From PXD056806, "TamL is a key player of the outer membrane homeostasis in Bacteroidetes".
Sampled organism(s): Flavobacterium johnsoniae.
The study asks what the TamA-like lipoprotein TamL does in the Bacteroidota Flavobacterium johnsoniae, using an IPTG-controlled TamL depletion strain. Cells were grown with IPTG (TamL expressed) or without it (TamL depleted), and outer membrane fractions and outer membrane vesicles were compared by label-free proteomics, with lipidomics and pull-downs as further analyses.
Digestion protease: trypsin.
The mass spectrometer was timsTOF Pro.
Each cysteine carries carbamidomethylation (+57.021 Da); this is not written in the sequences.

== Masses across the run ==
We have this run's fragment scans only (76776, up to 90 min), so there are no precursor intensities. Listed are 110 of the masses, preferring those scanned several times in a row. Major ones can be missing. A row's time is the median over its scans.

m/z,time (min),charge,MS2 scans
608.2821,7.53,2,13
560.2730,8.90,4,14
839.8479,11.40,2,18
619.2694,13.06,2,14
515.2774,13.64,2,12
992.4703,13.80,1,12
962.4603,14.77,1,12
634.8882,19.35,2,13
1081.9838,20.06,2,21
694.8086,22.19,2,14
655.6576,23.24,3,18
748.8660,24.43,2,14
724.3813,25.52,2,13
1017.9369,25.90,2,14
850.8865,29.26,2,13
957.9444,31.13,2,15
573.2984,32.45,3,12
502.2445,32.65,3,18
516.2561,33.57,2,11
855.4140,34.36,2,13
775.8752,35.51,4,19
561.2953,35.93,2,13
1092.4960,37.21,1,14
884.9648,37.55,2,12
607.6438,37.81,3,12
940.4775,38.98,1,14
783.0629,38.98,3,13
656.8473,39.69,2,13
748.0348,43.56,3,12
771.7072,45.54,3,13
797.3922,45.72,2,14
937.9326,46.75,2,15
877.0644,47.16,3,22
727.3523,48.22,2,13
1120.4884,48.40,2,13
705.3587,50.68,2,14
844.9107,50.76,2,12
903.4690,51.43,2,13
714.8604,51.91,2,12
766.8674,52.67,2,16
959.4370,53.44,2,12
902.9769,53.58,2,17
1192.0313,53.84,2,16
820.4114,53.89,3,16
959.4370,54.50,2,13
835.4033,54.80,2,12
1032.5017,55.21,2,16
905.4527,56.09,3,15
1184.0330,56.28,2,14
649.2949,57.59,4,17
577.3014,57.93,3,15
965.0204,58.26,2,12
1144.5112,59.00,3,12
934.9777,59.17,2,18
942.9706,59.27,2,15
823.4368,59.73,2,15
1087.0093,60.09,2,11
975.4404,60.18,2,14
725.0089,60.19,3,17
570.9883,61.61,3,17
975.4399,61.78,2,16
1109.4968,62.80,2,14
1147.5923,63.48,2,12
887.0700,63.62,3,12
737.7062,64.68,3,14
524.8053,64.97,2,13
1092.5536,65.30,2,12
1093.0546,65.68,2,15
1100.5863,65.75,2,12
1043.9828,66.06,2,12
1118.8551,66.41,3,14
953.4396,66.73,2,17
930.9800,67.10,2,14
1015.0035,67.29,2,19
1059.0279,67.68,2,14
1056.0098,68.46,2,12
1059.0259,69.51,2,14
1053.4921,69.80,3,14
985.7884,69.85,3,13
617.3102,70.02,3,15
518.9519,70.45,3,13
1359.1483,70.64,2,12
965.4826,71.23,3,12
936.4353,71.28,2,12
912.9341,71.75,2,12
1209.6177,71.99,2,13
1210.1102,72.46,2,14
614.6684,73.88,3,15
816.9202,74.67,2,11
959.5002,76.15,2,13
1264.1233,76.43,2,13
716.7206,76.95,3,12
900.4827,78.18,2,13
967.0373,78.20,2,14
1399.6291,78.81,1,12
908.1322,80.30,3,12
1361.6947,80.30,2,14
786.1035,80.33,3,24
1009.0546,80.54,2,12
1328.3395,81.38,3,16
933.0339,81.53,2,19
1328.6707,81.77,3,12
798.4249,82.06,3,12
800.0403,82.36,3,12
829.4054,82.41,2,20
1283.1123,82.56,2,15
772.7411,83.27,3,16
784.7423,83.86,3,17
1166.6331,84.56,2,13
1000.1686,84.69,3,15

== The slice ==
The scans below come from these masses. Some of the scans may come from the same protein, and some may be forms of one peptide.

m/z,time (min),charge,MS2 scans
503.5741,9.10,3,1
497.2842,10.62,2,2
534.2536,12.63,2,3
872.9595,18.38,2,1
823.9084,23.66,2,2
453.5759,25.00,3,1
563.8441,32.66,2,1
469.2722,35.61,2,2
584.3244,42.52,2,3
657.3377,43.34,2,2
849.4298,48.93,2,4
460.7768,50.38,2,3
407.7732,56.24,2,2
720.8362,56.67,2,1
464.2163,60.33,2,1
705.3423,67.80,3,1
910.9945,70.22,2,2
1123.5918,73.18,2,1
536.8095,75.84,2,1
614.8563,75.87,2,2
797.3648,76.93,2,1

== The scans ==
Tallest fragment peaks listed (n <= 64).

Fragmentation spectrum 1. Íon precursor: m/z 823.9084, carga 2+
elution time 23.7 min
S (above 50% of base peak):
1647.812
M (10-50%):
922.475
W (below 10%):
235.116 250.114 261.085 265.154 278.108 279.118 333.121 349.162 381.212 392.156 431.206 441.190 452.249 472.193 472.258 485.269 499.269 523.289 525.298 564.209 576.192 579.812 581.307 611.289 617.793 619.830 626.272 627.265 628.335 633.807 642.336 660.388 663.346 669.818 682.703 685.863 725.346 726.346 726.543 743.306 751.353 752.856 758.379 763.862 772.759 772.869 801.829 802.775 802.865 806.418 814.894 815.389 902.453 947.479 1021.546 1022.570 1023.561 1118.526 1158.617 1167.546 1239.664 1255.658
Fragment assignments: 381.212 -> y3, 452.249 -> y4, 523.289 -> y5, 922.475 -> y8, 1021.546 -> y9, 1158.617 -> y10, 579.812 -> y10^2+, 1255.658 -> y11, 628.335 -> y11^2+, 278.108 -> b2, 392.156 -> b3, 626.272 -> b5, 725.346 -> b6, 633.807 -> b11^2+, 619.830 -> y11-NH3^2+, 758.379 -> y13-NH3^2+, 261.085 -> b2-NH3, 250.114 -> a2, 814.894 -> prec-H2O^2+, 815.389 -> prec-NH3^2+, 349.162 -> int(NPH), 499.269 -> int(HVVY)
Leading candidate: NYNPHVVYHAAAYK (confident)
From: Polysaccharide biosynthesis protein CapD (Fjoh_0328, A5FN62)

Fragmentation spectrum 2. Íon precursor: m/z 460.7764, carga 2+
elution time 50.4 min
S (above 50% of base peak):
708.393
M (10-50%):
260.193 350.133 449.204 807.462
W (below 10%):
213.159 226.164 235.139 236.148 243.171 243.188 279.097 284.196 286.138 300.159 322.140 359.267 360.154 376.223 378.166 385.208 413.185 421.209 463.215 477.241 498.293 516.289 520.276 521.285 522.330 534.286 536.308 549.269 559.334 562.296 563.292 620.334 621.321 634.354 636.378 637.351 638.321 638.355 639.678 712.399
Fragment assignments: 260.193 -> y2, 359.267 -> y3, 522.330 -> y4, 637.351 -> y5, 708.393 -> y6, 807.462 -> y7, 213.159 -> b2, 284.196 -> b3, 562.296 -> b5, 243.171 -> y2-NH3, 620.334 -> y5-NH3, 279.097 -> int(DY), 286.138 -> int(VAD), 350.133 -> int(ADY), 376.223 -> int(YVL), 378.166 -> int(DYV), 449.204 -> int(VADY)
Leading candidate: LVADYVLK (confident)
From: Quinol:cytochrome c oxidoreductase monoheme cytochrome subunit (SAMN05444388_101277, A0A1M6RCA4)

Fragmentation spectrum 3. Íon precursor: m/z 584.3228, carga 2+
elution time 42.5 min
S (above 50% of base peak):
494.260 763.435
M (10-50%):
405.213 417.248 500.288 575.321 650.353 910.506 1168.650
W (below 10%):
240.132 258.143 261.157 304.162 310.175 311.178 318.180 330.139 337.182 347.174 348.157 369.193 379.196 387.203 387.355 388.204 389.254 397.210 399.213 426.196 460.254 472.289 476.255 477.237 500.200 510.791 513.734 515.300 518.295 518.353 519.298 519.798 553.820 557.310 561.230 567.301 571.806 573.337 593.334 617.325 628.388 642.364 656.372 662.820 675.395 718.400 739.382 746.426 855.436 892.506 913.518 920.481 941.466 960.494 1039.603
Fragment assignments: 310.175 -> y2, 397.210 -> y3, 494.260 -> y4, 593.334 -> y5, 650.353 -> y6, 763.435 -> y7, 910.506 -> y8, 519.798 -> y9^2+, 258.143 -> b2, 405.213 -> b3, 518.295 -> b4, 575.321 -> b5, 379.196 -> y3-H2O, 476.255 -> y4-H2O, 477.237 -> y4-NH3, 892.506 -> y8-H2O, 510.791 -> y9-H2O^2+, 240.132 -> b2-H2O, 387.203 -> b3-H2O, 500.288 -> b4-H2O, 557.310 -> b5-H2O, 656.372 -> b6-H2O, 318.180 -> int(FLG), 348.157 -> int(PSY), 389.254 -> int(KFL), 417.248 -> int(FLGV)
Leading candidate: EKFLGVPSYK (confident)
From: Quinol:cytochrome c oxidoreductase monoheme cytochrome subunit (SAMN05444388_101277, A0A1M6RCA4)

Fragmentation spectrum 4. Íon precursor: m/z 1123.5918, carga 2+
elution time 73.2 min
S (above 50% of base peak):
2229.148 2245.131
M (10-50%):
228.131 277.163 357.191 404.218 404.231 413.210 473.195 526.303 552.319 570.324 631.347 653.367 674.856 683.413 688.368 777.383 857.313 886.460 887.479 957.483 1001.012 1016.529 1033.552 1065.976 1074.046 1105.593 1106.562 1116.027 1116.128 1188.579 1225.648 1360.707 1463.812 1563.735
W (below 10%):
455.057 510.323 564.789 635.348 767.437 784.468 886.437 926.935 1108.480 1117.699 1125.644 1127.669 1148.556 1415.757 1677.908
Fragment assignments: 404.231 -> y3, 631.347 -> y5, 688.368 -> y6, 886.460 -> y8, 1033.552 -> y9, 1148.556 -> y10, 1074.046 -> y19^2+, 228.131 -> b2, 570.324 -> b5, 683.413 -> b6, 784.468 -> b7, 1360.707 -> b12, 1016.529 -> y9-NH3, 1001.012 -> y18-H2O^2+, 552.319 -> b5-H2O, 767.437 -> b7-NH3, 413.210 -> int(GNIQ)
Leading candidate: VQQTILTSNLDFPTGNIQTR (confident)
From: Acriflavin resistance protein (Fjoh_1268, A5FKH7)

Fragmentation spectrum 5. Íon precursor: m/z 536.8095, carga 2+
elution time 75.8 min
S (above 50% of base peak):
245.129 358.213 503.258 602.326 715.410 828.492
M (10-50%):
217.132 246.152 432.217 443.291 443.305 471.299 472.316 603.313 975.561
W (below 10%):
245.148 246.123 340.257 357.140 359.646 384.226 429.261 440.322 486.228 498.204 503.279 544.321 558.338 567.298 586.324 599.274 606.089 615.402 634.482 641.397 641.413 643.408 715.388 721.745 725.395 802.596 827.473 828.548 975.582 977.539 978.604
Fragment assignments: 246.152 -> y2, 432.217 -> y4, 503.258 -> y5, 602.326 -> y6, 715.410 -> y7, 828.492 -> y8, 975.561 -> y9, 245.129 -> b2, 358.213 -> b3, 471.299 -> b4, 641.397 -> b6, 827.473 -> b8, 486.228 -> y5-NH3, 217.132 -> a2, 443.305 -> a4
Leading candidate: PFLLVAADAR (confident)
From: Type IX secretion system protein PorV domain-containing protein (SAMN05444388_101379, A0A1M5GEL9)

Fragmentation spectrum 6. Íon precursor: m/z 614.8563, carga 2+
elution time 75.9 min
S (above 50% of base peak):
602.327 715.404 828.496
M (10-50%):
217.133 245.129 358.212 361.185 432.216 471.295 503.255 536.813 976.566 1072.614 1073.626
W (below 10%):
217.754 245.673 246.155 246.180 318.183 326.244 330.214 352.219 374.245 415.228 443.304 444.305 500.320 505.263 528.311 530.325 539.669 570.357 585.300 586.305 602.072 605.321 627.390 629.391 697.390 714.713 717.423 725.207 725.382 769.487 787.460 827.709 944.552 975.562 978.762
Against scan 5, the neutral mass is about 156.09 Da heavier. The peaks in common include scan 5's y2, y4, y5, y6, y7, y8 and y9. Shifted by that mass: that scan's b4 to 627.390 (b6 here).
Fragment assignments: 246.155 -> y2, 361.185 -> y3, 432.216 -> y4, 503.255 -> y5, 602.327 -> y6, 715.404 -> y7, 358.212 -> y7^2+, 828.496 -> y8, 975.562 -> y9, 1072.614 -> y10, 536.813 -> y10^2+, 627.390 -> b6, 585.300 -> y6-NH3, 697.390 -> y7-H2O, 217.133 -> int(PF-CO), 245.129 -> int(PF), 326.244 -> int(LLV), 374.245 -> int(FLL), 471.295 -> int(PFLL)
Leading candidate: GVPFLLVAADAR (confident)
From: Type IX secretion system protein PorV domain-containing protein (SAMN05444388_101379, A0A1M5GEL9)

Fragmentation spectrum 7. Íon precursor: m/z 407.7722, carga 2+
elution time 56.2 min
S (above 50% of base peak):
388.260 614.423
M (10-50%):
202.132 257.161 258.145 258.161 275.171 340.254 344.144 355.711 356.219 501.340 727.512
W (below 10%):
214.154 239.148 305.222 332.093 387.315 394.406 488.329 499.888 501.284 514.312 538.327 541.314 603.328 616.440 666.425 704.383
Fragment assignments: 275.171 -> y2, 388.260 -> y3, 501.340 -> y4, 614.423 -> y5, 727.512 -> y6, 257.161 -> y2-H2O, 258.145 -> y2-NH3
Leading candidate: SLLLLQK (confident)
From: Lipoprotein (SAMN05444388_11834, A0A1M5VLB3)

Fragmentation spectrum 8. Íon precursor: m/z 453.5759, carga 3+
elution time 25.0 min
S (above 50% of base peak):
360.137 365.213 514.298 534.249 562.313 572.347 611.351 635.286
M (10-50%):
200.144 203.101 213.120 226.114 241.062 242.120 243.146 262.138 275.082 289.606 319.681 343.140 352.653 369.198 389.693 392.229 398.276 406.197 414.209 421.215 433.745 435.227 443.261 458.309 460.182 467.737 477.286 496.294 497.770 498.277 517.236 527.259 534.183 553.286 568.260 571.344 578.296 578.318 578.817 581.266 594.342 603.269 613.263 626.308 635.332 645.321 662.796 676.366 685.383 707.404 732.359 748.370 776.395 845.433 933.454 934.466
Fragment assignments: 203.101 -> y3^2+, 534.249 -> y4, 635.286 -> y5, 748.370 -> y6, 845.433 -> y7, 514.298 -> b5, 611.351 -> b6, 414.209 -> y7-H2O^2+, 578.318 -> y10-H2O^2+, 578.817 -> y10-NH3^2+, 635.332 -> y11-H2O^2+, 496.294 -> b5-H2O, 707.404 -> b7-NH3, 443.261 -> int(NLKS)
Leading candidate: ANLKSPLTEEEK (probable)
From: Quinol:cytochrome c oxidoreductase monoheme cytochrome subunit (SAMN05444388_101277, A0A1M6RCA4)

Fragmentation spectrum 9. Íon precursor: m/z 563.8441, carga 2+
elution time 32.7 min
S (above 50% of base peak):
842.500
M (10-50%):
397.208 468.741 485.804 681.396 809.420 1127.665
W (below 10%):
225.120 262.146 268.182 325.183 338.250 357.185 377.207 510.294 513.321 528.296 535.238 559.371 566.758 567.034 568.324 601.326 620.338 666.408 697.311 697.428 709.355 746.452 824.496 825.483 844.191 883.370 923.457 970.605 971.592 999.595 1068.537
Fragment assignments: 842.500 -> y8, 970.605 -> y9, 485.804 -> y9^2+, 681.396 -> b7, 824.496 -> y8-H2O, 825.483 -> y8-NH3, 397.208 -> int(PADI), 510.294 -> int(PADII)
Leading candidate: GVKPADIIVSK (probable)
From: Cell shape-determining protein MreC (SAMN05444388_101485, A0A1M5GN29)

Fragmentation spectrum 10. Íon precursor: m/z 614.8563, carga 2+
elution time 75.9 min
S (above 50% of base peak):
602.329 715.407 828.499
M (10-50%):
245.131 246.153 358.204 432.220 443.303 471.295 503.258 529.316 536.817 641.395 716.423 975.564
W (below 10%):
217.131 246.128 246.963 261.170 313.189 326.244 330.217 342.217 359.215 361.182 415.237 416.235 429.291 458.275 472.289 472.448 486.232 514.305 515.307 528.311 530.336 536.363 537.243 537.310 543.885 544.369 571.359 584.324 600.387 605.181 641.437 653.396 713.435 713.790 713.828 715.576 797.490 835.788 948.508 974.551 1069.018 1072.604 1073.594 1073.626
The same precursor as scan 6 and at about the same time. The peaks in common include scan 6's y5, y6, y7, y7^2+, y8, y9, y10 and y10^2+.
Fragment assignments: 246.153 -> y2, 361.182 -> y3, 432.220 -> y4, 503.258 -> y5, 602.329 -> y6, 715.407 -> y7, 358.204 -> y7^2+, 828.499 -> y8, 975.564 -> y9, 1072.604 -> y10, 536.817 -> y10^2+, 514.305 -> b5, 797.490 -> b8, 486.232 -> y5-NH3, 584.324 -> y6-H2O, 326.244 -> int(LLV), 471.295 -> int(PFLL)
Leading candidate: GVPFLLVAADAR (confident)
From: Type IX secretion system protein PorV domain-containing protein (SAMN05444388_101379, A0A1M5GEL9)

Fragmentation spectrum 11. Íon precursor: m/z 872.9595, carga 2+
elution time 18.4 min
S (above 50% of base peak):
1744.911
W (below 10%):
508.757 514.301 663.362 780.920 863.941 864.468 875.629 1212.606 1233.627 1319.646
Fragment assignments: 514.301 -> b5, 1212.606 -> b11, 863.941 -> prec-H2O^2+, 1744.911 -> prec
Leading candidate: ANLKSPLTEEEKNSGK (possible)
From: Quinol:cytochrome c oxidoreductase monoheme cytochrome subunit (SAMN05444388_101277, A0A1M6RCA4), if the peptide is right

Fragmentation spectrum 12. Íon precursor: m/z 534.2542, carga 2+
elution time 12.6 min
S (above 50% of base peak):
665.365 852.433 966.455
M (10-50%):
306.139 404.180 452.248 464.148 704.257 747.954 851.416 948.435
Fragment assignments: 452.248 -> y4, 665.365 -> y6, 851.416 -> y8, 966.455 -> y9, 948.435 -> y9-H2O
Leading candidate: TDDANVYAAK (probable)
From: Acriflavin resistance protein (Fjoh_1268, A5FKH7)

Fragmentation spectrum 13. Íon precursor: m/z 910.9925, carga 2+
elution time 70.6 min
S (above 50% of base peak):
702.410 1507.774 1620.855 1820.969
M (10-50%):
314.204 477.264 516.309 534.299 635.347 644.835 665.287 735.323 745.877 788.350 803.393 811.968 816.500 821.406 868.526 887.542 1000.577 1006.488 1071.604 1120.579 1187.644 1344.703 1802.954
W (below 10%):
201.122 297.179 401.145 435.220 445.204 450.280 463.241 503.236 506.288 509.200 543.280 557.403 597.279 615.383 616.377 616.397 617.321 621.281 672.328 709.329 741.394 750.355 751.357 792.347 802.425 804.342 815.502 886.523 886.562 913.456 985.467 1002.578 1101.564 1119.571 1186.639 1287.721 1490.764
Fragment assignments: 516.309 -> y5, 615.383 -> y6, 702.410 -> y7, 815.502 -> y8, 886.523 -> y9, 1000.577 -> y10, 1071.604 -> y11, 1186.639 -> y12, 1344.703 -> y14, 1507.774 -> y15, 1620.855 -> y16, 201.122 -> b2, 314.204 -> b3, 477.264 -> b4, 534.299 -> b5, 635.347 -> b6, 750.355 -> b7, 821.406 -> b8, 1006.488 -> b10, 1119.571 -> b11, 1490.764 -> b15, 868.526 -> y9-H2O, 745.877 -> y15-NH3^2+, 802.425 -> y16-NH3^2+, 617.321 -> b6-H2O, 803.393 -> b8-H2O, 1101.564 -> b11-H2O, 1820.969 -> prec, 435.220 -> int(IYGT)
Leading candidate: TVIYGTDANAISVANALK (confident)
From: Polysaccharide biosynthesis protein CapD (Fjoh_0328, A5FN62)

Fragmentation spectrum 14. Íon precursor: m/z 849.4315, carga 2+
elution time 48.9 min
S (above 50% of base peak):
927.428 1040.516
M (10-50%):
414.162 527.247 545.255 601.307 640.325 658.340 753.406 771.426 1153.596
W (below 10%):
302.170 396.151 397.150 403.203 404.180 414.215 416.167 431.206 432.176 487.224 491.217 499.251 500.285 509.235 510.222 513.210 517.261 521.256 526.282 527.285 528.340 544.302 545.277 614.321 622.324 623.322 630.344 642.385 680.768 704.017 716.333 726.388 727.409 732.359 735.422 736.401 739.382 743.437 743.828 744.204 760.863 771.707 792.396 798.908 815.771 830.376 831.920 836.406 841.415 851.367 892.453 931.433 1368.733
Fragment assignments: 403.203 -> y4, 601.307 -> y6, 716.333 -> y7, 830.376 -> y8, 927.428 -> y9, 1040.516 -> y10, 1153.596 -> y11, 792.396 -> y15^2+, 432.176 -> b4, 545.255 -> b5, 658.340 -> b6, 771.426 -> b7, 487.224 -> y5-NH3, 414.162 -> b4-H2O, 527.247 -> b5-H2O, 640.325 -> b6-H2O, 753.406 -> b7-H2O, 404.180 -> a4, 517.261 -> a5, 630.344 -> a6, 302.170 -> int(STI)
Leading candidate: NESTIIIPNDPTNGGR (confident)
From: Lipoprotein (SAMN05444388_11834, A0A1M5VLB3)

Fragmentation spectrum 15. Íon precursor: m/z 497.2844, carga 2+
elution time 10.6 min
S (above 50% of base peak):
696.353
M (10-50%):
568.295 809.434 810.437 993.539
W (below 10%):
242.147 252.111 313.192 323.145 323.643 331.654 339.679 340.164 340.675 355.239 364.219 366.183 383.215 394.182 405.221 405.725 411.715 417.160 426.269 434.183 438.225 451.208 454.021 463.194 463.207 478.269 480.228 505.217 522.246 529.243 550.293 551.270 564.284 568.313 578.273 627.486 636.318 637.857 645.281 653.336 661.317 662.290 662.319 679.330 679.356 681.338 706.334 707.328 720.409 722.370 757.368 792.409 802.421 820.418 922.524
Fragment assignments: 383.215 -> y3, 568.295 -> y5, 696.353 -> y6, 809.434 -> y7, 405.221 -> y7^2+, 922.524 -> y8, 426.269 -> b4, 366.183 -> y3-NH3, 480.228 -> y4-NH3, 551.270 -> y5-NH3, 679.330 -> y6-NH3, 340.164 -> y6-NH3^2+, 792.409 -> y7-NH3, 802.421 -> b8-NH3, 252.111 -> int(NH), 323.145 -> int(ANH), 394.182 -> int(ANHA), 451.208 -> int(QANH)
Leading candidate: ALIQANHAR (confident)
From: Acriflavin resistance protein (Fjoh_1268, A5FKH7)

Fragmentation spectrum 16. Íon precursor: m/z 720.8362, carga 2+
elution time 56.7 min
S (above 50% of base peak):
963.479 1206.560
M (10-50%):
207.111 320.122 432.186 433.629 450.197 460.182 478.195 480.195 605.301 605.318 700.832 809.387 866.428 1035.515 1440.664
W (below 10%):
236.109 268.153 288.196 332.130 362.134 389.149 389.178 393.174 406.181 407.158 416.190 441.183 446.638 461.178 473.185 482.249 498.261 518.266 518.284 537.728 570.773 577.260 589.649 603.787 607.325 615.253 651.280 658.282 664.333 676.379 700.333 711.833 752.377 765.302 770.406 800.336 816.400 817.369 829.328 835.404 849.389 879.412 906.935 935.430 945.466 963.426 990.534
Fragment assignments: 518.284 -> y4, 605.318 -> y5, 752.377 -> y6, 866.428 -> y8, 963.479 -> y9, 482.249 -> y9^2+, 1206.560 -> y12, 603.787 -> y12^2+, 407.158 -> b4, 478.195 -> b5, 945.466 -> y9-H2O, 389.149 -> b4-H2O, 460.182 -> b5-H2O, 207.111 -> a2, 450.197 -> a5, 711.833 -> prec-H2O^2+, 1440.664 -> prec
Leading candidate: SFGDAPGGFSEELK (confident)
From: Type IX secretion system protein PorV domain-containing protein (SAMN05444388_101379, A0A1M5GEL9)

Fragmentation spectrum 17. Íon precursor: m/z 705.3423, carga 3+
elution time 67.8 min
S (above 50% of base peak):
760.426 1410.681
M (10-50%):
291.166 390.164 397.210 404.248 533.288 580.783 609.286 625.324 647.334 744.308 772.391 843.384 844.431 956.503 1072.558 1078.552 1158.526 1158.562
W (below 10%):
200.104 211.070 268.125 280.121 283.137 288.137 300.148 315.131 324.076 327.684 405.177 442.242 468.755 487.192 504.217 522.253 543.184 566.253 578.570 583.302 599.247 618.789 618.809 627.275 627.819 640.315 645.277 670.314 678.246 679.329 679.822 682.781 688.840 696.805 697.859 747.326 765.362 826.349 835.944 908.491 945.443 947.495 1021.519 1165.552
Fragment assignments: 397.210 -> y3, 625.324 -> y5, 772.391 -> y6, 956.503 -> y8, 1158.562 -> y10, 744.308 -> b6, 843.384 -> b7, 522.253 -> b9^2+, 1158.526 -> b10, 627.819 -> y11-NH3^2+, 826.349 -> b7-NH3
Leading candidate: NNEKEEVISDIAFVEYSK (probable)
From: CarboxypepD_reg-like domain-containing protein (SAMN05444388_101132, A0A1M5FW68)

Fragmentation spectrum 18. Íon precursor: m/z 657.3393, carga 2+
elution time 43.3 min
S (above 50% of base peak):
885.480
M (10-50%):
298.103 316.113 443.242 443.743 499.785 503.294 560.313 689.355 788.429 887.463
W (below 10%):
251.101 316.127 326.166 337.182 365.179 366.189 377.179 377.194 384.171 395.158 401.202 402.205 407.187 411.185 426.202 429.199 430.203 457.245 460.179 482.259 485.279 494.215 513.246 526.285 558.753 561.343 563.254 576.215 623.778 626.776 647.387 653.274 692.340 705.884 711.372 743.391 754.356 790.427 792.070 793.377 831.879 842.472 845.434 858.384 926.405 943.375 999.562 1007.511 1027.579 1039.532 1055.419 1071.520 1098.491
Fragment assignments: 503.294 -> y4, 560.313 -> y5, 689.355 -> y6, 788.429 -> y7, 885.480 -> y8, 443.242 -> y8^2+, 499.785 -> y9^2+, 316.113 -> b3, 429.199 -> b4, 754.356 -> b7, 485.279 -> y4-H2O, 298.103 -> b3-H2O, 411.185 -> b4-H2O, 793.377 -> b8-H2O, 1007.511 -> b10-H2O, 401.202 -> a4
Leading candidate: EGQ[+0.9840]LPVEGTINR (probable)
From: Quinol:cytochrome c oxidoreductase monoheme cytochrome subunit (SAMN05444388_101277, A0A1M6RCA4)

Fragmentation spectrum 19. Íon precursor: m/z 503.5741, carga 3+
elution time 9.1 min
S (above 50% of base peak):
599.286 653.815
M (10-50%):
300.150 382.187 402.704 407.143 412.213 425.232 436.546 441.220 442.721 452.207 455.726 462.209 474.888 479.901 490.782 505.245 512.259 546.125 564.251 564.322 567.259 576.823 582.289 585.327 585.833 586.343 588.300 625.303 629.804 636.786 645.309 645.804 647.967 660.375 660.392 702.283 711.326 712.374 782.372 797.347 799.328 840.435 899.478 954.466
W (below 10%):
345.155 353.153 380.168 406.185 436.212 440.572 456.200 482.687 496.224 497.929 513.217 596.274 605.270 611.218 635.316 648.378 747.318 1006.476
Fragment assignments: 441.220 -> y3, 512.259 -> y4, 599.286 -> y5, 300.150 -> y5^2+, 712.374 -> y6, 840.435 -> y7, 954.466 -> y8, 625.303 -> y11^2+, 653.815 -> y12^2+, 436.212 -> y12^3+, 797.347 -> b8, 412.213 -> y7-NH3^2+, 645.309 -> y12-NH3^2+, 436.546 -> y12^3+ iso1
Leading candidate: AMGSHANQLSAHER (confident)
From: Quinol:cytochrome c oxidoreductase monoheme cytochrome subunit (SAMN05444388_101277, A0A1M6RCA4)

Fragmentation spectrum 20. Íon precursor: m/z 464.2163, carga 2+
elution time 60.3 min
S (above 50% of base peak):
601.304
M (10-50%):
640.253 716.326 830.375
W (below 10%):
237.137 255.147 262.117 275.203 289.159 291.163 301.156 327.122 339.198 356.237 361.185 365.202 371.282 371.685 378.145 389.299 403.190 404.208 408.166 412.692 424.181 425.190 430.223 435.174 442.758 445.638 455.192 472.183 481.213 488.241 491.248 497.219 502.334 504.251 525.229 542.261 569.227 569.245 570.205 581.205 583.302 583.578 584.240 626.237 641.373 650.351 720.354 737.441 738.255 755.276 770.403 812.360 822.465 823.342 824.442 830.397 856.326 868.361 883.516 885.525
Relative to scan 14, this peptide measures about 770.43 Da lighter. Recurring here: scan 14's y6, y7 and y8.
Fragment assignments: 289.159 -> y3, 504.251 -> y5, 601.304 -> y6, 301.156 -> y6^2+, 716.326 -> y7, 830.375 -> y8, 424.181 -> b4, 525.229 -> b5, 812.360 -> y8-H2O
Leading candidate: PNDPTNGGR (confident)
From: Lipoprotein (SAMN05444388_11834, A0A1M5VLB3)

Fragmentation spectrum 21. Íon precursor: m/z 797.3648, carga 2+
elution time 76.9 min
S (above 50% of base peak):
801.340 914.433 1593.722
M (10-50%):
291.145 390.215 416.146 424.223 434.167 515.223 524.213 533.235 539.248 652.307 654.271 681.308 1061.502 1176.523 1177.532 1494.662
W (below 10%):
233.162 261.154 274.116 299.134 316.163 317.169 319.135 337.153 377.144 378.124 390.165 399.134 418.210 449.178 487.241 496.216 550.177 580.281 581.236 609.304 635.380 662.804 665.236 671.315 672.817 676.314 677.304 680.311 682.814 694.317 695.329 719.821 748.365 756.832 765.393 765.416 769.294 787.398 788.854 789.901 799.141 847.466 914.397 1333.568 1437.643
Fragment assignments: 261.154 -> y2, 424.223 -> y3, 539.248 -> y4, 654.271 -> y5, 801.340 -> y6, 914.433 -> y7, 1061.502 -> y8, 1176.523 -> y9, 1437.643 -> y12, 1494.662 -> y13, 418.210 -> b5, 533.235 -> b6, 680.311 -> b7, 1333.568 -> b12, 515.223 -> b6-H2O, 390.215 -> a5, 652.307 -> a7, 788.854 -> prec-NH3^2+, 1593.722 -> prec, 377.144 -> int(GGFD), 1177.532 -> y9 iso1
Leading candidate: VGGGFDFIFDDYNK (confident)
From: Type IX secretion system protein PorV domain-containing protein (SAMN05444388_101379, A0A1M5GEL9)

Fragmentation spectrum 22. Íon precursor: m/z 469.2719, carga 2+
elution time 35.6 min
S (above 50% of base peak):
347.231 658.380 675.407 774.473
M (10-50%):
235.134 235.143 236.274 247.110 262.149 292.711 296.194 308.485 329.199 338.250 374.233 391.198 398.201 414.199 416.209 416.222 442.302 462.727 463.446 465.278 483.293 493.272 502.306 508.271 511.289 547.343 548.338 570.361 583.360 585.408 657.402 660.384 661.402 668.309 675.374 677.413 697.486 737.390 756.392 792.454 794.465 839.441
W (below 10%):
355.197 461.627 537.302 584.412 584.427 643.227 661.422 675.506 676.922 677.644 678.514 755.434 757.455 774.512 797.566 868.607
Fragment assignments: 347.231 -> y3, 547.343 -> y5, 675.407 -> y6, 774.473 -> y7, 391.198 -> b3, 442.302 -> y4-H2O, 657.402 -> y6-H2O, 658.380 -> y6-NH3, 329.199 -> y6-H2O^2+, 757.455 -> y7-NH3, 235.143 -> a2
Leading candidate: YVQSLSLK (probable)
From: Polysaccharide biosynthesis protein CapD (Fjoh_0328, A5FN62)

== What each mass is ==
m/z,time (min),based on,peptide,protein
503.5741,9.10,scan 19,AMGSHANQLSAHER,Quinol:cytochrome c oxidoreductase monoheme cytochrome subunit (A0A1M6RCA4)
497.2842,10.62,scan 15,ALIQANHAR,Acriflavin resistance protein (A5FKH7)
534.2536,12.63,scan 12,TDDANVYAAK,Acriflavin resistance protein (A5FKH7)
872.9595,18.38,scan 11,ANLKSPLTEEEKNSGK (uncertain),"Quinol:cytochrome c oxidoreductase monoheme cytochrome subunit (A0A1M6RCA4), if the peptide is right"
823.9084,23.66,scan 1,NYNPHVVYHAAAYK,Polysaccharide biosynthesis protein CapD (A5FN62)
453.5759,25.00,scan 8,ANLKSPLTEEEK,Quinol:cytochrome c oxidoreductase monoheme cytochrome subunit (A0A1M6RCA4)
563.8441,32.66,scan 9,GVKPADIIVSK,Cell shape-determining protein MreC (A0A1M5GN29)
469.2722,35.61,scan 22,YVQSLSLK,Polysaccharide biosynthesis protein CapD (A5FN62)
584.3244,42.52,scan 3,EKFLGVPSYK,Quinol:cytochrome c oxidoreductase monoheme cytochrome subunit (A0A1M6RCA4)
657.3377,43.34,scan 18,EGQ[+0.9840]LPVEGTINR,Quinol:cytochrome c oxidoreductase monoheme cytochrome subunit (A0A1M6RCA4)
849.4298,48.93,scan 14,NESTIIIPNDPTNGGR,Lipoprotein (A0A1M5VLB3)
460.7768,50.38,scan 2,LVADYVLK,Quinol:cytochrome c oxidoreductase monoheme cytochrome subunit (A0A1M6RCA4)
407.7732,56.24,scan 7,SLLLLQK,Lipoprotein (A0A1M5VLB3)
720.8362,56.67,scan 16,SFGDAPGGFSEELK,Type IX secretion system protein PorV domain-containing protein (A0A1M5GEL9)
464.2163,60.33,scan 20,PNDPTNGGR,Lipoprotein (A0A1M5VLB3)
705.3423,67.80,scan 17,NNEKEEVISDIAFVEYSK,CarboxypepD_reg-like domain-containing protein (A0A1M5FW68)
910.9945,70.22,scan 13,TVIYGTDANAISVANALK,Polysaccharide biosynthesis protein CapD (A5FN62)
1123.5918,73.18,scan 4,VQQTILTSNLDFPTGNIQTR,Acriflavin resistance protein (A5FKH7)
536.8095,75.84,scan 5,PFLLVAADAR,Type IX secretion system protein PorV domain-containing protein (A0A1M5GEL9)
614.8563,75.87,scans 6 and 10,GVPFLLVAADAR,Type IX secretion system protein PorV domain-containing protein (A0A1M5GEL9)
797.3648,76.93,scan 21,VGGGFDFIFDDYNK,Type IX secretion system protein PorV domain-containing protein (A0A1M5GEL9)

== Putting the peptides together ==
- Scans 1, 13 and 22: 3 peptides of Polysaccharide biosynthesis protein CapD (Fjoh_0328, A5FN62). These scans cover residues 132-149, 342-355 and 415-422 of its 613 residues.
- Scans 2, 3, 8, 18 and 19: 5 peptides of Quinol:cytochrome c oxidoreductase monoheme cytochrome subunit (SAMN05444388_101277, A0A1M6RCA4). These scans cover residues 54-65, 84-95, 126-135, 154-167 and 169-176 of its 181 residues. Scan 11 may belong here too.
- Scans 4, 12 and 15: 3 peptides of Acriflavin resistance protein (Fjoh_1268, A5FKH7). These scans cover residues 202-221, 635-644 and 953-961 of its 1058 residues.
- Scans 5, 6, 10, 16 and 21: 4 peptides of Type IX secretion system protein PorV domain-containing protein (SAMN05444388_101379, A0A1M5GEL9). These scans cover residues 29-40, 233-246 and 307-320 of its 402 residues.
- Scans 7, 14 and 20: 3 peptides of Lipoprotein (SAMN05444388_11834, A0A1M5VLB3). These scans cover residues 128-150 of its 270 residues.